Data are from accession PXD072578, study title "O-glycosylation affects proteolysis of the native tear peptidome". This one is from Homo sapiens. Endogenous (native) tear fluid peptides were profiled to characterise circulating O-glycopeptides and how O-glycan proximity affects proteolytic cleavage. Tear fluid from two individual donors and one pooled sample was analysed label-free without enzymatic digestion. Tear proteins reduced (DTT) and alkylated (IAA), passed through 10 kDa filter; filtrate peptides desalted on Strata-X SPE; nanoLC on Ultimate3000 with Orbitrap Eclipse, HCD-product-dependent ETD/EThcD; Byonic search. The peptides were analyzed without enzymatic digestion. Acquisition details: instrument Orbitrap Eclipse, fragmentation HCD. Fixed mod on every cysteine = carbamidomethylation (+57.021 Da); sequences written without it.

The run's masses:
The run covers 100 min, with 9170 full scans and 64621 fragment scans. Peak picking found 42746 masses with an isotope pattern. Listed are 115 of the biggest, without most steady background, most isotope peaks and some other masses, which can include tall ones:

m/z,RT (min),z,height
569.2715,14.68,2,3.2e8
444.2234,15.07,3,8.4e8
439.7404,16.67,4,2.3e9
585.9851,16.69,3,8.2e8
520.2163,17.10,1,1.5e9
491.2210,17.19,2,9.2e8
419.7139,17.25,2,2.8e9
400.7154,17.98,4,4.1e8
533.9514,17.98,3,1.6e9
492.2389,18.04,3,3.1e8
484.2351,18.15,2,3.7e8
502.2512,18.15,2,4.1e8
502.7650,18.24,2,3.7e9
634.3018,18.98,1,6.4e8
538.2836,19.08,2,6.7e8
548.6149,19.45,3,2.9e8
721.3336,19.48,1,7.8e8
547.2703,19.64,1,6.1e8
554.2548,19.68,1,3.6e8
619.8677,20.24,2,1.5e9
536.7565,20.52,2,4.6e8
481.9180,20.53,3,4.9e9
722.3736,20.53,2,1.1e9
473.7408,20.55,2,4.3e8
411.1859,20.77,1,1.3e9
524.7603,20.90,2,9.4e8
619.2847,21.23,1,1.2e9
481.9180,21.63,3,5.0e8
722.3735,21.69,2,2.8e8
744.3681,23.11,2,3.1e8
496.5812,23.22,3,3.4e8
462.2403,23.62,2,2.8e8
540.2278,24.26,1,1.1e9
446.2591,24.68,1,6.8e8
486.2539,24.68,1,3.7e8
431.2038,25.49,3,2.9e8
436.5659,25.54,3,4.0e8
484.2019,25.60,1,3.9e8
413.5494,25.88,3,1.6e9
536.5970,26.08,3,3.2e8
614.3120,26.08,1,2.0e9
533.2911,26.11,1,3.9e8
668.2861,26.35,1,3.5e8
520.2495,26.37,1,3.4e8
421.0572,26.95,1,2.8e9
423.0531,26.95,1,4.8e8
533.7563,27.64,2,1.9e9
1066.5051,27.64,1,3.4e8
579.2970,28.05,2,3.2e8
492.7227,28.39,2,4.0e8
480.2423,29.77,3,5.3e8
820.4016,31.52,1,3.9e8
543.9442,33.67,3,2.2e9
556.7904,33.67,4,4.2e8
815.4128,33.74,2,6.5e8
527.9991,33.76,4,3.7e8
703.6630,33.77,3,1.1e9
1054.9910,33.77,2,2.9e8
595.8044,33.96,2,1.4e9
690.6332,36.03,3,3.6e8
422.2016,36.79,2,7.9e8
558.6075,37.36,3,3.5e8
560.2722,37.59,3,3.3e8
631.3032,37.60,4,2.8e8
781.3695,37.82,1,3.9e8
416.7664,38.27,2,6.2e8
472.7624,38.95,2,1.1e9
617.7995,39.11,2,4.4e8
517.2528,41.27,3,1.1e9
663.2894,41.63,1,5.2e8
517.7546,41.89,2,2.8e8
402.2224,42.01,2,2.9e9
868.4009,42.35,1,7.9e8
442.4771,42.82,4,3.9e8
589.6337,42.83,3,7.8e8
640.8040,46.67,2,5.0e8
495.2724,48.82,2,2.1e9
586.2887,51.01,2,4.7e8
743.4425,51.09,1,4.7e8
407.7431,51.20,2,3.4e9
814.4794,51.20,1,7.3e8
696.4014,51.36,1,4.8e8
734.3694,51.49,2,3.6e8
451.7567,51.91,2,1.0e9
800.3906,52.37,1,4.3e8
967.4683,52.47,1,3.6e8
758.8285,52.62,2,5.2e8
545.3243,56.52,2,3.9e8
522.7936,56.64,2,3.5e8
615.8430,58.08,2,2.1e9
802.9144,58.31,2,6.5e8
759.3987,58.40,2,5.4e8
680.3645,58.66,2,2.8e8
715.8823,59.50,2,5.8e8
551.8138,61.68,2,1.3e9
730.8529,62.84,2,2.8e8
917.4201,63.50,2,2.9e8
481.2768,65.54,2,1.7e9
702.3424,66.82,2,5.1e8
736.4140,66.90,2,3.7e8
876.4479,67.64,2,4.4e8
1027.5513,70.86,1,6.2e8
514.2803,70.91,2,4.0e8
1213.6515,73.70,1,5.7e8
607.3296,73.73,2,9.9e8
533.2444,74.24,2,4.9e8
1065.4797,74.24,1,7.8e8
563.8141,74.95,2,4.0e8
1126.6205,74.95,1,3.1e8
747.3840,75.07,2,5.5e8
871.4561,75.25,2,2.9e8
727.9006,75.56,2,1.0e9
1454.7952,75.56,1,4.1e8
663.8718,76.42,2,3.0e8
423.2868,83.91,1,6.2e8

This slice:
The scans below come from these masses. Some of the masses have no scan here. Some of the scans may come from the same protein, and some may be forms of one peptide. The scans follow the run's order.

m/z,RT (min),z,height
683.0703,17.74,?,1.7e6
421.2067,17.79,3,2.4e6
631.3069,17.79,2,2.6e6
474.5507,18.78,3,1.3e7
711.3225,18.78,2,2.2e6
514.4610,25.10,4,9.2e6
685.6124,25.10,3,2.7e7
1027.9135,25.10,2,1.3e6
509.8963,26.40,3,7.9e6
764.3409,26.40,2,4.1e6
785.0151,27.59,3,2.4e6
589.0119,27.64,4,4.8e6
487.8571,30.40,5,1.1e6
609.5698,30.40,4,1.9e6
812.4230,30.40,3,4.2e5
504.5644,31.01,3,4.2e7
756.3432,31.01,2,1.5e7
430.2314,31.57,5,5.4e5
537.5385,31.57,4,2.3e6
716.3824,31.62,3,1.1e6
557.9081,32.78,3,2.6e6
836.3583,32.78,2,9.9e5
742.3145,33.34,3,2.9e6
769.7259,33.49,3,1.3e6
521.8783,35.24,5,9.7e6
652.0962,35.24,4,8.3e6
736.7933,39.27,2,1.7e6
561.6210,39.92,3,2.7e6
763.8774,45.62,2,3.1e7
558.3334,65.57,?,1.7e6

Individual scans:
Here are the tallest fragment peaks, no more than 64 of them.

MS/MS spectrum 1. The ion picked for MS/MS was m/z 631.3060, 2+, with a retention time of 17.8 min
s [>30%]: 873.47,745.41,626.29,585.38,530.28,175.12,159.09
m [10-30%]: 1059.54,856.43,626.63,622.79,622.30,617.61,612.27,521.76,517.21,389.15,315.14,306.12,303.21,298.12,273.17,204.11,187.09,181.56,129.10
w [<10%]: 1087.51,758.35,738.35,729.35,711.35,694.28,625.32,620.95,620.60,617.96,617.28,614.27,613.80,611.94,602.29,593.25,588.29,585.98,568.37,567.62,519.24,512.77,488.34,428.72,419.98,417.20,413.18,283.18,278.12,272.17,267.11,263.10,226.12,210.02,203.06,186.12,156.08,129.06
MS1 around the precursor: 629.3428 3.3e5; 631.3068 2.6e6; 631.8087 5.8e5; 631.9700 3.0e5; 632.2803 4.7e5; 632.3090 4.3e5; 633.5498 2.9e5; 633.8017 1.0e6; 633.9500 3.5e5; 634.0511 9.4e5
Fragment assignments:
- 159.09: immonium W
- 175.12: y1
- 186.12: internal GK
- 203.06: b2
- 283.18: internal PGK
- 303.21: y2
- 315.14: internal WQ
- 389.15: b3
- 488.34: y4
- 517.21: b4
- 521.76: y8-NH3++
- 530.28: y8++
- 568.37: y5-NH3
- 585.38: y5
- 622.30: parent-H2O++
- 622.79: parent-NH3++
- 745.41: y6
- 856.43: y7-NH3
- 873.47: y7
- 1059.54: y8
- 1087.51: b9
Shortlist:
1) SDWQCPGKKR	99%

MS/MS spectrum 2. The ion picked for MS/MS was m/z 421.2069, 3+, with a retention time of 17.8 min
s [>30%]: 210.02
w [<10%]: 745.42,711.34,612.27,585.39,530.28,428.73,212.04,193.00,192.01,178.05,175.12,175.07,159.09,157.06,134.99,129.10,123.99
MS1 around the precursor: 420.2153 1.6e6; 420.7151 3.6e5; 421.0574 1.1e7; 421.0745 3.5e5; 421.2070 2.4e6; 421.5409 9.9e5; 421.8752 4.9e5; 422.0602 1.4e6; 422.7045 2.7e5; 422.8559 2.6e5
The same neutral mass as scan 1, in a different charge state and at about the same time. Recurring here: scan 1's y1, y5, y6 and y8++.
Fragment assignments:
- 159.09: immonium W
- 175.07: a2
- 175.12: y1
- 428.73: y7-NH3++
- 530.28: y8++
- 585.39: y5
- 745.42: y6
Shortlist:
1) SDWQCPGKKR	90%

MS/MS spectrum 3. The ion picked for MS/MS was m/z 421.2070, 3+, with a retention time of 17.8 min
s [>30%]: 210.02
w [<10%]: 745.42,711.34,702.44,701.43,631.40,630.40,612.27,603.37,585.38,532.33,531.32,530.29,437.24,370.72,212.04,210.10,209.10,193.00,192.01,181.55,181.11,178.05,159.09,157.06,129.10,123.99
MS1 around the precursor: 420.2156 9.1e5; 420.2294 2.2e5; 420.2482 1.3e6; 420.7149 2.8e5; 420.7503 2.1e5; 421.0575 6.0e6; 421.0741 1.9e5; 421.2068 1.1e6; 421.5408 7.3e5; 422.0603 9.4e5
The same precursor as scan 2 and at about the same time. The peaks in common include that scan's y5, y6 and y8++.
Fragment assignments:
- 159.09: immonium W
- 437.24: y7++
- 530.29: y8++
- 585.38: y5
- 745.42: y6
Shortlist:
1) SDWQCPGKKR	90%

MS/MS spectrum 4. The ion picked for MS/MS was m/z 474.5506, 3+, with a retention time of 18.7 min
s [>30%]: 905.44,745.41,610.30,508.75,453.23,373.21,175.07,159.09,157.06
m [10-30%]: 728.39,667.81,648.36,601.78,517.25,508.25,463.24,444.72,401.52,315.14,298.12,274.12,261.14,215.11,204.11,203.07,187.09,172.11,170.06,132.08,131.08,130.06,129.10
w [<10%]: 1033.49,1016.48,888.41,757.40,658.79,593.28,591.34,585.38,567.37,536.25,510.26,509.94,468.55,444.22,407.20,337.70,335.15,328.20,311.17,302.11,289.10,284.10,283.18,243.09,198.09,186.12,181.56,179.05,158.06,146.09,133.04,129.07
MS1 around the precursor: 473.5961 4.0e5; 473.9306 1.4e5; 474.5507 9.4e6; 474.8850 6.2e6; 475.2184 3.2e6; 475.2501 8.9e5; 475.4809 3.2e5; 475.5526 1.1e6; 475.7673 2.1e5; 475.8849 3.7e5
Compared with scan 3, the neutral mass is about 160.03 Da heavier. Shifted by that mass, divided by the ion's charge: that scan's y5 to 745.41 (y6 here), y6 to 905.44 (y7 here), y7++ to 517.25 (y8++ here), y8++ to 610.30 (y9++ here).
Fragment assignments:
- 133.04: immonium C(cam)
- 159.09: immonium W
- 175.07: a2
- 179.05: y1
- 186.12: internal GK
- 203.07: b2
- 274.12: internal DW-CO
- 283.18: internal PGK
- 289.10: internal QC
- 302.11: internal DW
- 315.14: internal WQ
- 335.15: y2
- 373.21: y6++
- 407.20: y9+++
- 444.72: y7-NH3++
- 453.23: y7++
- 463.24: y3
- 468.55: parent-H2O+++
- 508.75: y8-NH3++
- 517.25: y8++
- 567.37: internal PGKKR
- 591.34: y4
- 601.78: y9-NH3++
- 610.30: y9++
- 648.36: y5
- 658.79: y10-H2O++
- 667.81: y10++
- 728.39: y6-NH3
- 745.41: y6
- 888.41: y7-NH3
- 905.44: y7
- 1016.48: y8-NH3
- 1033.49: y8
Shortlist:
1) SDWQCPGKKRC	99%

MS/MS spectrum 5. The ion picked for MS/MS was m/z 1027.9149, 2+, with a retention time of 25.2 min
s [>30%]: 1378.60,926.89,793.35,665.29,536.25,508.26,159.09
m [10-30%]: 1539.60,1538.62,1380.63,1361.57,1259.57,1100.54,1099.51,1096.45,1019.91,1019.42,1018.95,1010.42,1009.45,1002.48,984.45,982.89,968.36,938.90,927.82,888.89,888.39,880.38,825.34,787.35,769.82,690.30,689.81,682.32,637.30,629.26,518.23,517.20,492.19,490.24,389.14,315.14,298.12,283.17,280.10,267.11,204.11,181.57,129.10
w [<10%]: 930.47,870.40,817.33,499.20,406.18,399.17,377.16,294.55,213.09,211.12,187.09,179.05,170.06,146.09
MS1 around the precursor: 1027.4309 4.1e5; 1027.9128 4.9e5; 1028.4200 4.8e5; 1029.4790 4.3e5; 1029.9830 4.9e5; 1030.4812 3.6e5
Compared with scan 4, the neutral mass is about 633.19 Da heavier. Shared peaks include scan 4's y1. Moved by the same mass, divided by the ion's charge: scan 4's y3 to 1096.45 (y8 here), y6 to 1378.60 (y11 here), y6++ to 689.81 (y11++ here), y7 to 1538.62 (y12 here), y7++ to 769.82 (y12++ here).
Fragment assignments:
- 159.09: immonium W
- 179.05: y1
- 280.10: y2
- 283.17: internal PGK
- 389.14: b3
- 517.20: b4
- 689.81: y11++
- 769.82: y12++
- 825.34: y13-NH3++
- 888.39: b14++
- 888.89: b14++ 13C
- 926.89: y14++
- 938.90: b15++
- 1019.42: parent-NH3++
- 1096.45: y8
- 1361.57: y11-NH3
- 1378.60: y11
- 1538.62: y12
Shortlist:
1) SDWQCPGKKRCCPDTC	90%

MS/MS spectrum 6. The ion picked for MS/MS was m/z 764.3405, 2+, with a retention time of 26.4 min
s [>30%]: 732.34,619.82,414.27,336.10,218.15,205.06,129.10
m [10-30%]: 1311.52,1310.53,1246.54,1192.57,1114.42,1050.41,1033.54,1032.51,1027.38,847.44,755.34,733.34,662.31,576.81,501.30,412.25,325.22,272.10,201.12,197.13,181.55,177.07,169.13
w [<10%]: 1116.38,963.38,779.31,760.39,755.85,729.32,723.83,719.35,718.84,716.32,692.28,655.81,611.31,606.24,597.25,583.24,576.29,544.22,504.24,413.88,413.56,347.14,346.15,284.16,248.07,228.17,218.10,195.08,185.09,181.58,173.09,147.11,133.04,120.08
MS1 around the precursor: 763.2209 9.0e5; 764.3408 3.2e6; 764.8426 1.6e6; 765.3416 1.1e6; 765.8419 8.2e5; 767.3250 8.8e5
Fragment assignments:
- 133.04: immonium C(cam)
- 177.07: a2
- 201.12: y2-NH3
- 205.06: b2
- 218.15: y2
- 272.10: b3-CH4SO
- 284.16: internal VSP
- 325.22: internal PVK
- 336.10: b3
- 346.15: internal CGK
- 414.27: y4
- 501.30: y5
- 606.24: b11++
- 662.31: y12++
- 732.34: parent-CH4SO++
- 755.34: parent-H2O++
- 760.39: y7
- 847.44: y8
- 963.38: b9-CH4SO
- 1027.38: b9
- 1050.41: b10-CH4SO
- 1114.42: b10
- 1192.57: y11
- 1246.54: b12-CH4SO
- 1310.53: b12
Shortlist:
1) M[Oxidation]GMCGKSCVSPVKA	98%

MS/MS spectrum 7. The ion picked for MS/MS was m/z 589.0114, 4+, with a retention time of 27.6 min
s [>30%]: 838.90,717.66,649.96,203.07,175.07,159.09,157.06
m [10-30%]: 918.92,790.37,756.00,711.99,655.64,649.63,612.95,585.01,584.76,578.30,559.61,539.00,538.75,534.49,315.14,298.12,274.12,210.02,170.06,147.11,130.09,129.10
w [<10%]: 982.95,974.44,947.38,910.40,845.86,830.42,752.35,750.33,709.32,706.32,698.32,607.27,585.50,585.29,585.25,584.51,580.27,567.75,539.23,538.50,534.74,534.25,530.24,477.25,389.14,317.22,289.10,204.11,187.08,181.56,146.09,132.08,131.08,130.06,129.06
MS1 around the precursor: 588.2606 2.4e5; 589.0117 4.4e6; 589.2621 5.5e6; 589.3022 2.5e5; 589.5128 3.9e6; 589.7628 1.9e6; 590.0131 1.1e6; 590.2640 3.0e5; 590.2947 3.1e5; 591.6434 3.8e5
Compared with scan 5, the neutral mass is about 298.20 Da heavier. The peaks in common include that scan's b3. Moved by the same mass, divided by the ion's charge: that scan's y1 to 477.25 (y4 here), y2 to 578.30 (y5 here), y11++ to 838.90 (y14++ here), y12++ to 918.92 (y15++ here).
Fragment assignments:
- 129.10: y1-H2O
- 130.09: y1-NH3
- 147.11: y1
- 159.09: immonium W
- 175.07: a2
- 203.07: b2
- 289.10: internal QC
- 315.14: internal WQ
- 317.22: y3
- 389.14: b3
- 477.25: y4
- 538.50: y17++++
- 538.75: y17++++ 13C
- 539.00: y17++++ 13C2
- 559.61: y14+++
- 578.30: y5
- 584.51: parent-H2O++++
- 584.76: parent-NH3++++
- 585.01: parent-NH3++++ 13C
- 612.95: y15+++
- 655.64: y16+++
- 717.66: y17+++
- 756.00: y18+++
- 790.37: y7
- 838.90: y14++
- 910.40: y15-NH3++
- 918.92: y15++
- 974.44: y16-NH3++
- 982.95: y16++
Shortlist:
1) SDWQCPGKKRCCPDTCGIK	99%

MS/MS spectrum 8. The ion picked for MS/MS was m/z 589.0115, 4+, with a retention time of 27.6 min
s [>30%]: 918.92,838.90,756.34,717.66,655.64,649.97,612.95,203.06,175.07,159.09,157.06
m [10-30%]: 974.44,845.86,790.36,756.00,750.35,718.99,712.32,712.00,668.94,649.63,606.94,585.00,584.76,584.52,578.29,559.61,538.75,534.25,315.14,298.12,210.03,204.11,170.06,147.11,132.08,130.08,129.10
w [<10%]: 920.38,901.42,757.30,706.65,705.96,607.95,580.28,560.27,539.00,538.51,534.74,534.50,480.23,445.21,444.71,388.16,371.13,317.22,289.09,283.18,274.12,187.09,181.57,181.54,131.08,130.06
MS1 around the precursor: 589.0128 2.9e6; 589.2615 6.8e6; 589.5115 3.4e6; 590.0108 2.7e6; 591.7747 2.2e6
Same precursor as scan 7 and at about the same time. The peaks in common include scan 7's y7, y14++, y14+++, y15++, y15+++, y16+++, y17+++ and y18+++.
Fragment assignments:
- 129.10: y1-H2O
- 130.08: y1-NH3
- 147.11: y1
- 159.09: immonium W
- 175.07: a2
- 203.06: b2
- 315.14: internal WQ
- 317.22: y3
- 371.13: b3-H2O
- 559.61: y14+++
- 578.29: y5
- 584.52: parent-H2O++++
- 584.76: parent-NH3++++
- 612.95: y15+++
- 655.64: y16+++
- 717.66: y17+++
- 756.00: y18+++
- 756.34: y18+++ 13C
- 790.36: y7
- 838.90: y14++
- 918.92: y15++
- 974.44: y16-NH3++
Shortlist:
1) SDWQCPGKKRCCPDTCGIK	99%

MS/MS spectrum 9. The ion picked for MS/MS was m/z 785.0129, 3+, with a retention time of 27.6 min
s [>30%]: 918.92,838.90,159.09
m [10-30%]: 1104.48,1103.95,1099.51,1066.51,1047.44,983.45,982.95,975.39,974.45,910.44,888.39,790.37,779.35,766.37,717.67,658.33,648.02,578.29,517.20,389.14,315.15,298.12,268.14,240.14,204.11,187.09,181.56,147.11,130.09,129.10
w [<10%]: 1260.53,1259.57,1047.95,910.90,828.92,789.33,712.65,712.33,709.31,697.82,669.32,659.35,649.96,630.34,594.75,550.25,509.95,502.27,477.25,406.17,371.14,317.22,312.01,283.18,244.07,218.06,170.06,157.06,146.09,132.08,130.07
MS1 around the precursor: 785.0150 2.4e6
The same neutral mass as scan 8, in a different charge state and at about the same time. Shared peaks include scan 8's y1, y3, y5, y7, y14++ and y15++.
Fragment assignments:
- 129.10: y1-H2O
- 130.09: y1-NH3
- 147.11: y1
- 159.09: immonium W
- 218.06: internal CG
- 283.18: internal PGK
- 315.15: internal WQ
- 317.22: y3
- 371.14: b3-H2O
- 389.14: b3
- 477.25: y4
- 517.20: b4
- 578.29: y5
- 697.82: y11++
- 779.35: parent-NH3+++
- 790.37: y7
- 838.90: y14++
- 888.39: b14++
- 918.92: y15++
- 974.45: y16-NH3++
- 982.95: y16++
- 983.45: y16++ 13C
- 1047.44: b17++
- 1103.95: b18++
Shortlist:
1) SDWQCPGKKRCCPDTCGIK	99%

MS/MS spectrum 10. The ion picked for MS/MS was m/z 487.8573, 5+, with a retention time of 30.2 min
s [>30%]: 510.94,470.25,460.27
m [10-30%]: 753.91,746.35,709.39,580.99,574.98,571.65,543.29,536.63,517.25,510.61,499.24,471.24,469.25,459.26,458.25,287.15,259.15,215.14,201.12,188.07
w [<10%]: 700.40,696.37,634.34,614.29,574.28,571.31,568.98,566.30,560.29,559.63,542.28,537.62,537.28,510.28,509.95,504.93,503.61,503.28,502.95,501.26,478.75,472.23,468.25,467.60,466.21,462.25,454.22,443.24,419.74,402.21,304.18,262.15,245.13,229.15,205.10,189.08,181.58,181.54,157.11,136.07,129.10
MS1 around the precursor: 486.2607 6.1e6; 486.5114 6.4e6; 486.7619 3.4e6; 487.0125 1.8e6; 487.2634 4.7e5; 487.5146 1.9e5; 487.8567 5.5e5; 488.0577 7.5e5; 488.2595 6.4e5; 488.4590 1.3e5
Fragment assignments:
- 215.14: y2
- 402.21: b3
- 499.24: b4-H2O
- 502.95: y13+++
- 517.25: b4
- 536.63: y14+++
- 560.29: y5
- 574.98: y15+++
- 614.29: b5
- 753.91: y13++
Shortlist:
1) KCLDPVDTPNPTRRKPGKCPV	90%

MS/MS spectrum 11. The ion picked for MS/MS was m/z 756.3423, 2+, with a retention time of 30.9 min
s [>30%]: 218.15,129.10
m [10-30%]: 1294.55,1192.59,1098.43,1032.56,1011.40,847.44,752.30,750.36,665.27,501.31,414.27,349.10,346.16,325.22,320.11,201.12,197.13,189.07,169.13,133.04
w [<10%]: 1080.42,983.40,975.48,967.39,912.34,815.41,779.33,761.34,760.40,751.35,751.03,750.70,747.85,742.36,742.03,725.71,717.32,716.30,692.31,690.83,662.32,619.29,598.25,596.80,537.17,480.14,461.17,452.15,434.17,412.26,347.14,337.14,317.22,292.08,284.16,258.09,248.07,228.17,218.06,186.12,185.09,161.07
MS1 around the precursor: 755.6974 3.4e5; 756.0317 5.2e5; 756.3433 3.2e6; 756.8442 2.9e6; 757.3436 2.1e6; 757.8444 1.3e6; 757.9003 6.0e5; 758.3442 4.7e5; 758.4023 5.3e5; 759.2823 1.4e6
Against scan 6, this peptide measures about 16.00 Da lighter. Shared peaks include scan 6's y2, y4, y5, y7, y8, y11 and y12++. Shifted by that mass, divided by the ion's charge: scan 6's b2 to 189.07, b3 to 320.11, b9 to 1011.40, b10 to 1098.43, b11++ to 598.25.
Fragment assignments:
- 161.07: a2
- 185.09: internal SP
- 186.12: internal GK
- 189.07: b2
- 201.12: y2-NH3
- 218.06: internal CG
- 218.15: y2
- 228.17: internal VK
- 248.07: internal SC
- 284.16: internal VSP
- 292.08: internal MC
- 317.22: y3
- 320.11: b3
- 325.22: internal PVK
- 346.16: internal CGK
- 347.14: internal SCV
- 349.10: internal GMC
- 412.26: internal SPVK
- 414.27: y4
- 434.17: internal SCVS
- 452.15: a4
- 480.14: b4
- 501.31: y5
- 537.17: b5
- 596.80: y11++
- 598.25: b11++
- 662.32: y12++
- 665.27: b6
- 690.83: y13++
- 747.85: parent-NH3++
- 752.30: b7
- 760.40: y7
- 847.44: y8
- 912.34: b8
- 983.40: a9
- 1011.40: b9
- 1032.56: y10
- 1080.42: b10-H2O
- 1098.43: b10
- 1192.59: y11
- 1294.55: b12
Shortlist:
1) MGMCGKSCVSPVKA	99%

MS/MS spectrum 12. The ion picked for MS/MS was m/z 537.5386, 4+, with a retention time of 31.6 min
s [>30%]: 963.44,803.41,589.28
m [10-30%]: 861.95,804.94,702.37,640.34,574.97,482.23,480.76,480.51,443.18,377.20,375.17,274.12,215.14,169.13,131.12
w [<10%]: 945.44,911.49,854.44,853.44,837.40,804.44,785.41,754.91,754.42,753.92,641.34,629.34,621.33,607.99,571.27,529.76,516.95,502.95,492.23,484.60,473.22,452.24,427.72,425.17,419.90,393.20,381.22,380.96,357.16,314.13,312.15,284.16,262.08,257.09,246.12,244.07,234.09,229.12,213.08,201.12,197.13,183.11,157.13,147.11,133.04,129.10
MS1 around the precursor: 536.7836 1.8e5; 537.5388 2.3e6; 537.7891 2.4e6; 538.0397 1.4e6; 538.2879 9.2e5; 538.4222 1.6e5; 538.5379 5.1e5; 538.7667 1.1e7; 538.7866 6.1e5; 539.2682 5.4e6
Relative to scan 10, the neutral mass is about 288.12 Da lighter. Recurring here: that scan's y2, y13++, y13+++ and y15+++. Moved by the same mass: that scan's b4 to 229.12 (b2 here).
Fragment assignments:
- 133.04: immonium C(cam)
- 197.13: y2-H2O
- 201.12: a2
- 215.14: y2
- 229.12: b2
- 357.16: y3-H2O
- 375.17: y3
- 480.51: y17++++
- 480.76: y17++++ 13C
- 502.95: y13+++
- 574.97: y15+++
- 607.99: y16+++
- 640.34: y17+++
- 753.92: y13++
- 754.42: y13++ 13C
- 804.44: y14++
- 804.94: y14++ 13C
- 853.44: y15-NH3++
- 861.95: y15++
- 911.49: y16++
Shortlist:
1) LDPVDTPNPTRRKPGKCPV	90%

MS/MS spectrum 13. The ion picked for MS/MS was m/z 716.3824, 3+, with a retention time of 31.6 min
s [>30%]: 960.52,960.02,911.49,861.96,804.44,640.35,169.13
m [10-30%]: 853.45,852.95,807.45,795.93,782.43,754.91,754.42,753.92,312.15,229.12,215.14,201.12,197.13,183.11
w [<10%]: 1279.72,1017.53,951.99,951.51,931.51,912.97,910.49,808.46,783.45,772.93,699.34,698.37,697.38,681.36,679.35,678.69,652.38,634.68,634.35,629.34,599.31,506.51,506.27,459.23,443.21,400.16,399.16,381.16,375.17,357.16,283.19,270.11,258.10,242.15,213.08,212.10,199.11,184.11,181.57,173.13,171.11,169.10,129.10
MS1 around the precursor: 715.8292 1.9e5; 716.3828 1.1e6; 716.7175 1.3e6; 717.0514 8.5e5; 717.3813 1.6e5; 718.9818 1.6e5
Same neutral mass as scan 12, at another charge and at about the same time. Recurring here: that scan's b2, y2, y3, y13++, y14++, y15++, y16++ and y17+++.
Fragment assignments:
- 197.13: y2-H2O
- 199.11: internal TP
- 201.12: a2
- 212.10: internal PN
- 215.14: y2
- 229.12: b2
- 312.15: internal DPV
- 357.16: y3-H2O
- 375.17: y3
- 640.35: y17+++
- 753.92: y13++
- 754.42: y13++ 13C
- 795.93: y14-NH3++
- 804.44: y14++
- 852.95: y15-H2O++
- 853.45: y15-NH3++
- 861.96: y15++
- 911.49: y16++
- 951.51: y17-NH3++
- 960.02: y17++
- 960.52: y17++ 13C
- 1017.53: y18++
Shortlist:
1) LDPVDTPNPTRRKPGKCPV	90%

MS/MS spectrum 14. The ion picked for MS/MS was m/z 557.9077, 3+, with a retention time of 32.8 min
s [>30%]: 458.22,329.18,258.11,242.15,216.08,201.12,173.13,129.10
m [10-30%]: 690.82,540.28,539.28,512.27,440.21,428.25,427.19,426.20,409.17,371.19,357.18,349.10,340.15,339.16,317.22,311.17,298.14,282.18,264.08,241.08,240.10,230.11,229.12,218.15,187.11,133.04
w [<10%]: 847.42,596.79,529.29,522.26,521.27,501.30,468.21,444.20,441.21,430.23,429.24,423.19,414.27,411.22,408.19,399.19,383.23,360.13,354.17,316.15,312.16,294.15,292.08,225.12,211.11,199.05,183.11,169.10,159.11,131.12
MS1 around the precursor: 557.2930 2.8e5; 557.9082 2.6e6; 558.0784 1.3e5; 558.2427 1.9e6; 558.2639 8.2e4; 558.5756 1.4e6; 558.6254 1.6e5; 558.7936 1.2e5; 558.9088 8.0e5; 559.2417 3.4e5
Compared with scan 11, this peptide measures about 160.03 Da heavier. Shared peaks include scan 11's y2, y3, y4, y5, y8, y11++ and y13++. Moved by the same mass: scan 11's b2 to 349.10 (b3 here).
Fragment assignments:
- 133.04: a1
- 159.11: y3++
- 201.12: y2-NH3
- 218.15: y2
- 242.15: y5-H2O++
- 264.08: a2
- 292.08: b2
- 317.22: y3
- 349.10: b3
- 383.23: internal VSPV
- 414.27: y4
- 501.30: y5
- 596.79: y11++
- 690.82: y13++
- 847.42: y8
Shortlist:
1) CMGMCGKSCVSPVKA	99%

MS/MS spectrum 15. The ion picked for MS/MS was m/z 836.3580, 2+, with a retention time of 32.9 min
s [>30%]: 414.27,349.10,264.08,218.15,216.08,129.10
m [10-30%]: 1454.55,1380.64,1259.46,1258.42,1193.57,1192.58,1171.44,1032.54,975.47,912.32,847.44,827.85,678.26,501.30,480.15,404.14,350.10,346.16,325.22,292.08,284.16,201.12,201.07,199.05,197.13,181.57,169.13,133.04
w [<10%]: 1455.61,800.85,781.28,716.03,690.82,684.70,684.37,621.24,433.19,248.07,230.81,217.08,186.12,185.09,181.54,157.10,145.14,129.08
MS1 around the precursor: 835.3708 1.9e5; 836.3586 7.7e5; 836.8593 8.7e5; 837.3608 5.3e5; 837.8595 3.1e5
Same neutral mass as scan 14, at another charge and at about the same time. The peaks in common include scan 14's b2, b3, y2, y4, y5, y8 and y13++.
Fragment assignments:
- 133.04: a1
- 157.10: internal SP-CO
- 185.09: internal SP
- 186.12: internal GK
- 201.12: y2-NH3
- 218.15: y2
- 248.07: internal SC
- 264.08: a2
- 284.16: internal VSP
- 292.08: b2
- 325.22: internal PVK
- 349.10: b3
- 404.14: b7-H2O++
- 414.27: y4
- 501.30: y5
- 678.26: b12++
- 690.82: y13++
- 827.85: parent-NH3++
- 847.44: y8
- 912.32: b8
- 1032.54: y10
- 1192.58: y11
- 1380.64: y13
Shortlist:
1) CMGMCGKSCVSPVKA	99%

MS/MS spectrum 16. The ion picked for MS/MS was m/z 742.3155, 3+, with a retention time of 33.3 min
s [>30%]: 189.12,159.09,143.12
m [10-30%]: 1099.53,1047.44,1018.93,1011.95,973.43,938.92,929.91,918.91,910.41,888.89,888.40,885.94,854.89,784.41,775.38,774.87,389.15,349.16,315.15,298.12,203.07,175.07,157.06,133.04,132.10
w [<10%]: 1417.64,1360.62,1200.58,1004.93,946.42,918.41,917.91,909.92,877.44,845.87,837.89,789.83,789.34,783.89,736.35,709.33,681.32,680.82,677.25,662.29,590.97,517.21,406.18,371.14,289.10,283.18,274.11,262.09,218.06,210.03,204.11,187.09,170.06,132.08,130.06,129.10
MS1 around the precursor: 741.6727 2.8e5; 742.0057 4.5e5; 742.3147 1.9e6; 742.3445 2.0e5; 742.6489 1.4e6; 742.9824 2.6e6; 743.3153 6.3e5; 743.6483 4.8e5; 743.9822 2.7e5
Compared with scan 7, the neutral mass is about 128.09 Da lighter. Shared peaks include scan 7's b2 and b3. Moved by the same mass, divided by the ion's charge: that scan's y3 to 189.12 (y2 here), y4 to 349.16 (y3 here), y7 to 662.29 (y6 here), y14++ to 774.87 (y13++ here), y15++ to 854.89 (y14++ here).
Fragment assignments:
- 132.10: y1
- 159.09: immonium W
- 175.07: a2
- 189.12: y2
- 203.07: b2
- 262.09: internal TC
- 283.18: internal PGK
- 289.10: internal QC
- 349.16: y3
- 371.14: b3-H2O
- 389.15: b3
- 517.21: b4
- 662.29: y6
- 677.25: b5
- 774.87: y13++
- 775.38: y13++ 13C
- 845.87: y14-H2O++
- 854.89: y14++
- 888.40: b14++
- 909.92: y15-H2O++
- 910.41: y15-NH3++
- 918.91: y15++
- 929.91: b15-H2O++
- 938.92: b15++
- 1011.95: y16++
- 1018.93: b16++
- 1047.44: b17++
Shortlist:
1) SDWQCPGKKRCCPDTCGI	90%

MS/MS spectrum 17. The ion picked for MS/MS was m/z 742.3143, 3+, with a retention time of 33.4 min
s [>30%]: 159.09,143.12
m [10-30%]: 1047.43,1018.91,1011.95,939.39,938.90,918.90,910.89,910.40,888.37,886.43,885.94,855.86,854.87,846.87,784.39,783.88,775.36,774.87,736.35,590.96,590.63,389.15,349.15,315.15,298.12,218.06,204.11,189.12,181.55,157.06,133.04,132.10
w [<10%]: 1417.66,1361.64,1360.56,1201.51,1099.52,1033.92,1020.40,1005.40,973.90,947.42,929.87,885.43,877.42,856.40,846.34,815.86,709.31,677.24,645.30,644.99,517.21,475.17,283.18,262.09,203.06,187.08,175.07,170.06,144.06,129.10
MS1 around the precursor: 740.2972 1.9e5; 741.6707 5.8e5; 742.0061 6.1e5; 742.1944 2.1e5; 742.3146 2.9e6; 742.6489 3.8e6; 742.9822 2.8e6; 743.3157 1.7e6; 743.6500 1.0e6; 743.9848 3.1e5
The same precursor as scan 16 and at about the same time. The peaks in common include scan 16's b17++, y1, y2, y3, y13++, y14++, y15++ and y16++.
Fragment assignments:
- 132.10: y1
- 133.04: immonium C(cam)
- 159.09: immonium W
- 175.07: a2
- 189.12: y2
- 203.06: b2
- 218.06: internal CG
- 262.09: internal TC
- 283.18: internal PGK
- 315.15: internal WQ
- 349.15: y3
- 389.15: b3
- 517.21: b4
- 677.24: b5
- 774.87: y13++
- 775.36: y13++ 13C
- 854.87: y14++
- 888.37: b14++
- 910.40: y15-NH3++
- 918.90: y15++
- 938.90: b15++
- 939.39: b15++ 13C
- 1011.95: y16++
- 1018.91: b16++
- 1047.43: b17++
Shortlist:
1) SDWQCPGKKRCCPDTCGI	90%

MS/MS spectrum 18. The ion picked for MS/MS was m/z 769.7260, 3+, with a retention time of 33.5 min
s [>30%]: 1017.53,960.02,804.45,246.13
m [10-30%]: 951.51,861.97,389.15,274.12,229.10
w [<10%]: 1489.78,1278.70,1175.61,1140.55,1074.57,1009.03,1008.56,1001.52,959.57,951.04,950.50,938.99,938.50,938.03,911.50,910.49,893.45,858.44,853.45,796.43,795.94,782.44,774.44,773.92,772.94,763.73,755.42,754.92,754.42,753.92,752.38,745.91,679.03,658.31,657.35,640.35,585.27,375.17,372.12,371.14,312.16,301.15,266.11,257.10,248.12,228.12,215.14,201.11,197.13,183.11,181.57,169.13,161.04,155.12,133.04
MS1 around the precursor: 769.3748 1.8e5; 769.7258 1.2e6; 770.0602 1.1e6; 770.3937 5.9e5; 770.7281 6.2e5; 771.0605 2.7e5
Against scan 10, the neutral mass is about 128.09 Da lighter. Shared peaks include that scan's y2 and y13++. Moved by the same mass: scan 10's b3 to 274.12 (b2 here), b4 to 389.15 (b3 here).
Fragment assignments:
- 133.04: a1
- 197.13: y2-H2O
- 215.14: y2
- 246.13: a2
- 274.12: b2
- 312.16: internal DPV
- 371.14: b3-H2O
- 375.17: y3
- 389.15: b3
- 585.27: b5
- 640.35: y17+++
- 657.35: y6
- 753.92: y13++
- 754.42: y13++ 13C
- 754.92: y13++ 13C2
- 763.73: parent-H2O+++
- 795.94: y14-NH3++
- 804.45: y14++
- 853.45: y15-NH3++
- 861.97: y15++
- 911.50: y16++
- 951.51: y17-NH3++
- 960.02: y17++
- 1009.03: y18-NH3++
- 1017.53: y18++
- 1278.70: y11-NH3
- 1489.78: y13-NH3
Shortlist:
1) CLDPVDTPNPTRRKPGKCPV	90%

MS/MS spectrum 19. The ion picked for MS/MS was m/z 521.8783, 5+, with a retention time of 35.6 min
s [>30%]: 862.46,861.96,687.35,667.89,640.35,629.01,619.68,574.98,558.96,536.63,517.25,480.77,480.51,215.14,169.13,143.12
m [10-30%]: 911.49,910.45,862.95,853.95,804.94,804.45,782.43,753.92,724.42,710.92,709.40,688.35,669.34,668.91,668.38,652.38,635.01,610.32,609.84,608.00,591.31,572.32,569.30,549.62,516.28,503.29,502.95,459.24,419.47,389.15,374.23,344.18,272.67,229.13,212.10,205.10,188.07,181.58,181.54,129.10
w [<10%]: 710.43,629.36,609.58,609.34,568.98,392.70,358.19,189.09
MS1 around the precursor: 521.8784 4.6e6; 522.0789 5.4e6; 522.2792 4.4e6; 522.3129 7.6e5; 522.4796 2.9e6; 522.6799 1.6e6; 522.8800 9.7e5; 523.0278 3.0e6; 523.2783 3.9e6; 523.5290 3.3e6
Relative to scan 10, the neutral mass is about 170.10 Da heavier. Recurring here: that scan's y2, y13++, y13+++, y14+++ and y15+++. Moved by the same mass: that scan's b3 to 572.32 (b5 here), b4 to 687.35 (b6 here).
Fragment assignments:
- 143.12: a2
- 215.14: y2
- 344.18: b6++
- 389.15: internal CLD
- 392.70: b7++
- 459.24: b4
- 502.95: y13+++
- 503.29: y13+++ 13C
- 517.25: internal KCLD
- 536.63: y14+++
- 572.32: b5
- 574.98: y15+++
- 608.00: y16+++
- 640.35: y17+++
- 669.34: b6-H2O
- 687.35: b6
- 753.92: y13++
- 804.45: y14++
- 861.96: y15++
- 862.46: y15++ 13C
- 911.49: y16++
Shortlist:
1) GIKCLDPVDTPNPTRRKPGKCPV	90%

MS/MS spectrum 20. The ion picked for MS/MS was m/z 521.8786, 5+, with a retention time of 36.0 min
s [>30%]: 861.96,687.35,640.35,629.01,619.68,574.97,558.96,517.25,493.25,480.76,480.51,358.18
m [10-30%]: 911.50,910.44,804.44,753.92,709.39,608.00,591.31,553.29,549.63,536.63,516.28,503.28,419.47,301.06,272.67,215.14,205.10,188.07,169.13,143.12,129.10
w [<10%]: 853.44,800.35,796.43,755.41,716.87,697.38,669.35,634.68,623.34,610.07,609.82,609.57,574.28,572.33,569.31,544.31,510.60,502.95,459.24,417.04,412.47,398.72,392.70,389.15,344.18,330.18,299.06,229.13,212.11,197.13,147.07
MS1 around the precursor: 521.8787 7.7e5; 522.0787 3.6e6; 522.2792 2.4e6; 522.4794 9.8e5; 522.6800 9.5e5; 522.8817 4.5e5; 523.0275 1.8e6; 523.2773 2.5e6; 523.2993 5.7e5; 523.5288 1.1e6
The same precursor as scan 19 and at about the same time. Shared peaks include scan 19's y13+++, y14++, y14+++, y15++, y15+++, y16++, y16+++ and y17+++.
Fragment assignments:
- 143.12: a2
- 197.13: y2-H2O
- 215.14: y2
- 344.18: b6++
- 389.15: internal CLD
- 392.70: b7++
- 459.24: b4
- 502.95: y13+++
- 503.28: y13+++ 13C
- 517.25: internal KCLD
- 536.63: y14+++
- 572.33: b5
- 574.97: y15+++
- 608.00: y16+++
- 640.35: y17+++
- 669.35: b6-H2O
- 687.35: b6
- 753.92: y13++
- 804.44: y14++
- 853.44: y15-NH3++
- 861.96: y15++
- 911.50: y16++
Shortlist:
1) GIKCLDPVDTPNPTRRKPGKCPV	90%

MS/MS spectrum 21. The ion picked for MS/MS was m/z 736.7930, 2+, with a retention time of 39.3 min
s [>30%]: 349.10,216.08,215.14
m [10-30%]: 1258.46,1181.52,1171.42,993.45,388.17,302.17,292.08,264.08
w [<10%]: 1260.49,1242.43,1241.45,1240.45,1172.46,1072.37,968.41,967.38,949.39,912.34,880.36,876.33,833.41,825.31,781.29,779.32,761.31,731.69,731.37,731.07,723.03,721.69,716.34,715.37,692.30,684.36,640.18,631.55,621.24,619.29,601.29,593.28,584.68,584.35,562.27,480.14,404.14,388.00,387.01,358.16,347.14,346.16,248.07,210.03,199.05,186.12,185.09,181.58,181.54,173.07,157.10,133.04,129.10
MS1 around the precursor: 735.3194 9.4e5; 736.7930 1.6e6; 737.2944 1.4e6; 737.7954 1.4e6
Against scan 14, the neutral mass is about 199.13 Da lighter. The peaks in common include scan 14's b2 and b3. Shifted by that mass: scan 14's y4 to 215.14 (y2 here), y5 to 302.17 (y3 here).
Fragment assignments:
- 133.04: a1
- 157.10: internal SP-CO
- 185.09: internal SP
- 186.12: internal GK
- 215.14: y2
- 248.07: internal SC
- 264.08: a2
- 292.08: b2
- 302.17: y3
- 346.16: internal CGK
- 347.14: internal SCV
- 349.10: b3
- 404.14: b7-H2O++
- 480.14: b4
- 640.18: b5
- 833.41: y8
- 912.34: b8
- 993.45: y9
- 1072.37: b9
- 1171.42: b10
- 1181.52: y11
- 1240.45: b11-H2O
- 1241.45: b11-H2O 13C
- 1258.46: b11
Shortlist:
1) CMGMCGKSCVSPV	99%

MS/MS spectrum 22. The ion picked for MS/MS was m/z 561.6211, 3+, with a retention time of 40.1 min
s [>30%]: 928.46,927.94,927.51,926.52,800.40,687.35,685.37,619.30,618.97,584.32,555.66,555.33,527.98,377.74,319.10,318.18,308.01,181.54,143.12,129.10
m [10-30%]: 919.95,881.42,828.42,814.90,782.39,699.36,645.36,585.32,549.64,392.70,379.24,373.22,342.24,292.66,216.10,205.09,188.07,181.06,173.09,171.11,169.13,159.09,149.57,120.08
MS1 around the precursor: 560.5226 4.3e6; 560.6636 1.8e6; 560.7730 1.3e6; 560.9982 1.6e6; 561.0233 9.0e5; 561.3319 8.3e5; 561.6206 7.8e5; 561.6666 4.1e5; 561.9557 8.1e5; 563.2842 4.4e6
Compared with scan 19, this peptide measures about 922.51 Da lighter. The peaks in common include that scan's b6 and b7++. Moved by the same mass, divided by the ion's charge: that scan's y13++ to 292.66 (y5++ here).
Fragment assignments:
- 143.12: a2
- 171.11: b2
- 292.66: y5++
- 373.22: y3
- 392.70: b7++
- 584.32: y5
- 685.37: y6
- 687.35: b6
- 782.39: y7-H2O
- 800.40: y7
Shortlist:
1) GIKCLDPVDTPNPTR	99%

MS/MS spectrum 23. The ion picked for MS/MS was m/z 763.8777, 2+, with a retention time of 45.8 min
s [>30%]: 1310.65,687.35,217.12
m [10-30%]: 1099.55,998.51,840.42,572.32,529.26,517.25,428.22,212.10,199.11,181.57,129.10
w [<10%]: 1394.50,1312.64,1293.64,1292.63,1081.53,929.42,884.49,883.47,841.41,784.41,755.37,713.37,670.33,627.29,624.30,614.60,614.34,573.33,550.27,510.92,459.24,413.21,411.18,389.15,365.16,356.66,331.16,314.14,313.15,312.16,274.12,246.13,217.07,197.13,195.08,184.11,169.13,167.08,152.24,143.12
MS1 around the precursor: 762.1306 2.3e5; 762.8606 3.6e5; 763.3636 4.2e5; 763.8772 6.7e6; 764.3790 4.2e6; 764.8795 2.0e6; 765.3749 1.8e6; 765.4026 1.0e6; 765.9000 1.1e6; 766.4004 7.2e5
Relative to scan 22, the neutral mass is about 156.10 Da lighter. The peaks in common include scan 22's b6. Moved by the same mass: scan 22's y3 to 217.12 (y2 here), y5 to 428.22 (y4 here), y6 to 529.26 (y5 here).
Fragment assignments:
- 143.12: a2
- 197.13: internal PV
- 199.11: y2-H2O
- 212.10: internal PN
- 217.12: y2
- 274.12: internal CL
- 312.16: internal DPV
- 313.15: y3-H2O
- 314.14: y3-NH3
- 331.16: y3
- 389.15: internal CLD
- 411.18: y4-NH3
- 428.22: y4
- 459.24: b4
- 517.25: internal KCLD
- 529.26: y5
- 550.27: b10++
- 572.32: b5
- 624.30: internal PVDTPN
- 670.33: b6-NH3
- 687.35: b6
- 755.37: parent-NH3++
- 784.41: b7
- 840.42: y8
- 883.47: b8
- 998.51: b9
- 1081.53: b10-H2O
- 1099.55: b10
- 1292.63: b12-H2O
- 1293.64: b12-NH3
- 1310.65: b12
Shortlist:
1) GIKCLDPVDTPNPT	99%

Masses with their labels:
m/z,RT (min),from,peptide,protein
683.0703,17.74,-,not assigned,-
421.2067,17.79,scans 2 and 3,SDWQCPGKKR,SLPI
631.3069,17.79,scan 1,SDWQCPGKKR,SLPI
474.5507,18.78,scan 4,SDWQCPGKKRC,SLPI
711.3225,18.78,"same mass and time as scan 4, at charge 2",SDWQCPGKKRC,SLPI
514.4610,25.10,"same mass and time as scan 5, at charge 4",SDWQCPGKKRCCPDTC,SLPI
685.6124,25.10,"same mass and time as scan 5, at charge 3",SDWQCPGKKRCCPDTC,SLPI
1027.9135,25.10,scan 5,SDWQCPGKKRCCPDTC,SLPI
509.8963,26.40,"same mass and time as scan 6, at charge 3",M[Oxidation]GMCGKSCVSPVKA,SLPI
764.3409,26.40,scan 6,M[Oxidation]GMCGKSCVSPVKA,SLPI
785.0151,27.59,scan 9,SDWQCPGKKRCCPDTCGIK,SLPI
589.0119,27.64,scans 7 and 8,SDWQCPGKKRCCPDTCGIK,SLPI
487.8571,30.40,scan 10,KCLDPVDTPNPTRRKPGKCPV,SLPI
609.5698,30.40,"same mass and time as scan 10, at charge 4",KCLDPVDTPNPTRRKPGKCPV,SLPI
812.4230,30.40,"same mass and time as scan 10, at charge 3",KCLDPVDTPNPTRRKPGKCPV,SLPI
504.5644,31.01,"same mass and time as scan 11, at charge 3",MGMCGKSCVSPVKA,SLPI
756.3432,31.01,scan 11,MGMCGKSCVSPVKA,SLPI
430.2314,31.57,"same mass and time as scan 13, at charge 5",LDPVDTPNPTRRKPGKCPV,SLPI
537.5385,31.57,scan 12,LDPVDTPNPTRRKPGKCPV,SLPI
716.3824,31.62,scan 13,LDPVDTPNPTRRKPGKCPV,SLPI
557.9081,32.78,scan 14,CMGMCGKSCVSPVKA,SLPI
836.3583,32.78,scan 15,CMGMCGKSCVSPVKA,SLPI
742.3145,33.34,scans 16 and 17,SDWQCPGKKRCCPDTCGI,SLPI
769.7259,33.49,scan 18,CLDPVDTPNPTRRKPGKCPV,SLPI
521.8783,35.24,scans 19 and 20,GIKCLDPVDTPNPTRRKPGKCPV,SLPI
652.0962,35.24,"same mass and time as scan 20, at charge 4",GIKCLDPVDTPNPTRRKPGKCPV,SLPI
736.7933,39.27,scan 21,CMGMCGKSCVSPV,SLPI
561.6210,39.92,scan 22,GIKCLDPVDTPNPTR,SLPI
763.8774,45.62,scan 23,GIKCLDPVDTPNPT,SLPI
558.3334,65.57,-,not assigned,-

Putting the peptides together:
- Scans 1, 2, 3, 4, 5, 6, 7, 8, 9, 10, 11, 12, 13, 14, 15, 16, 17, 18, 19, 20, 21, 22 and 23: 14 peptides of Antileukoproteinase (SLPI, P03973). These scans cover residues 53-91 and 118-132 of its 132 residues.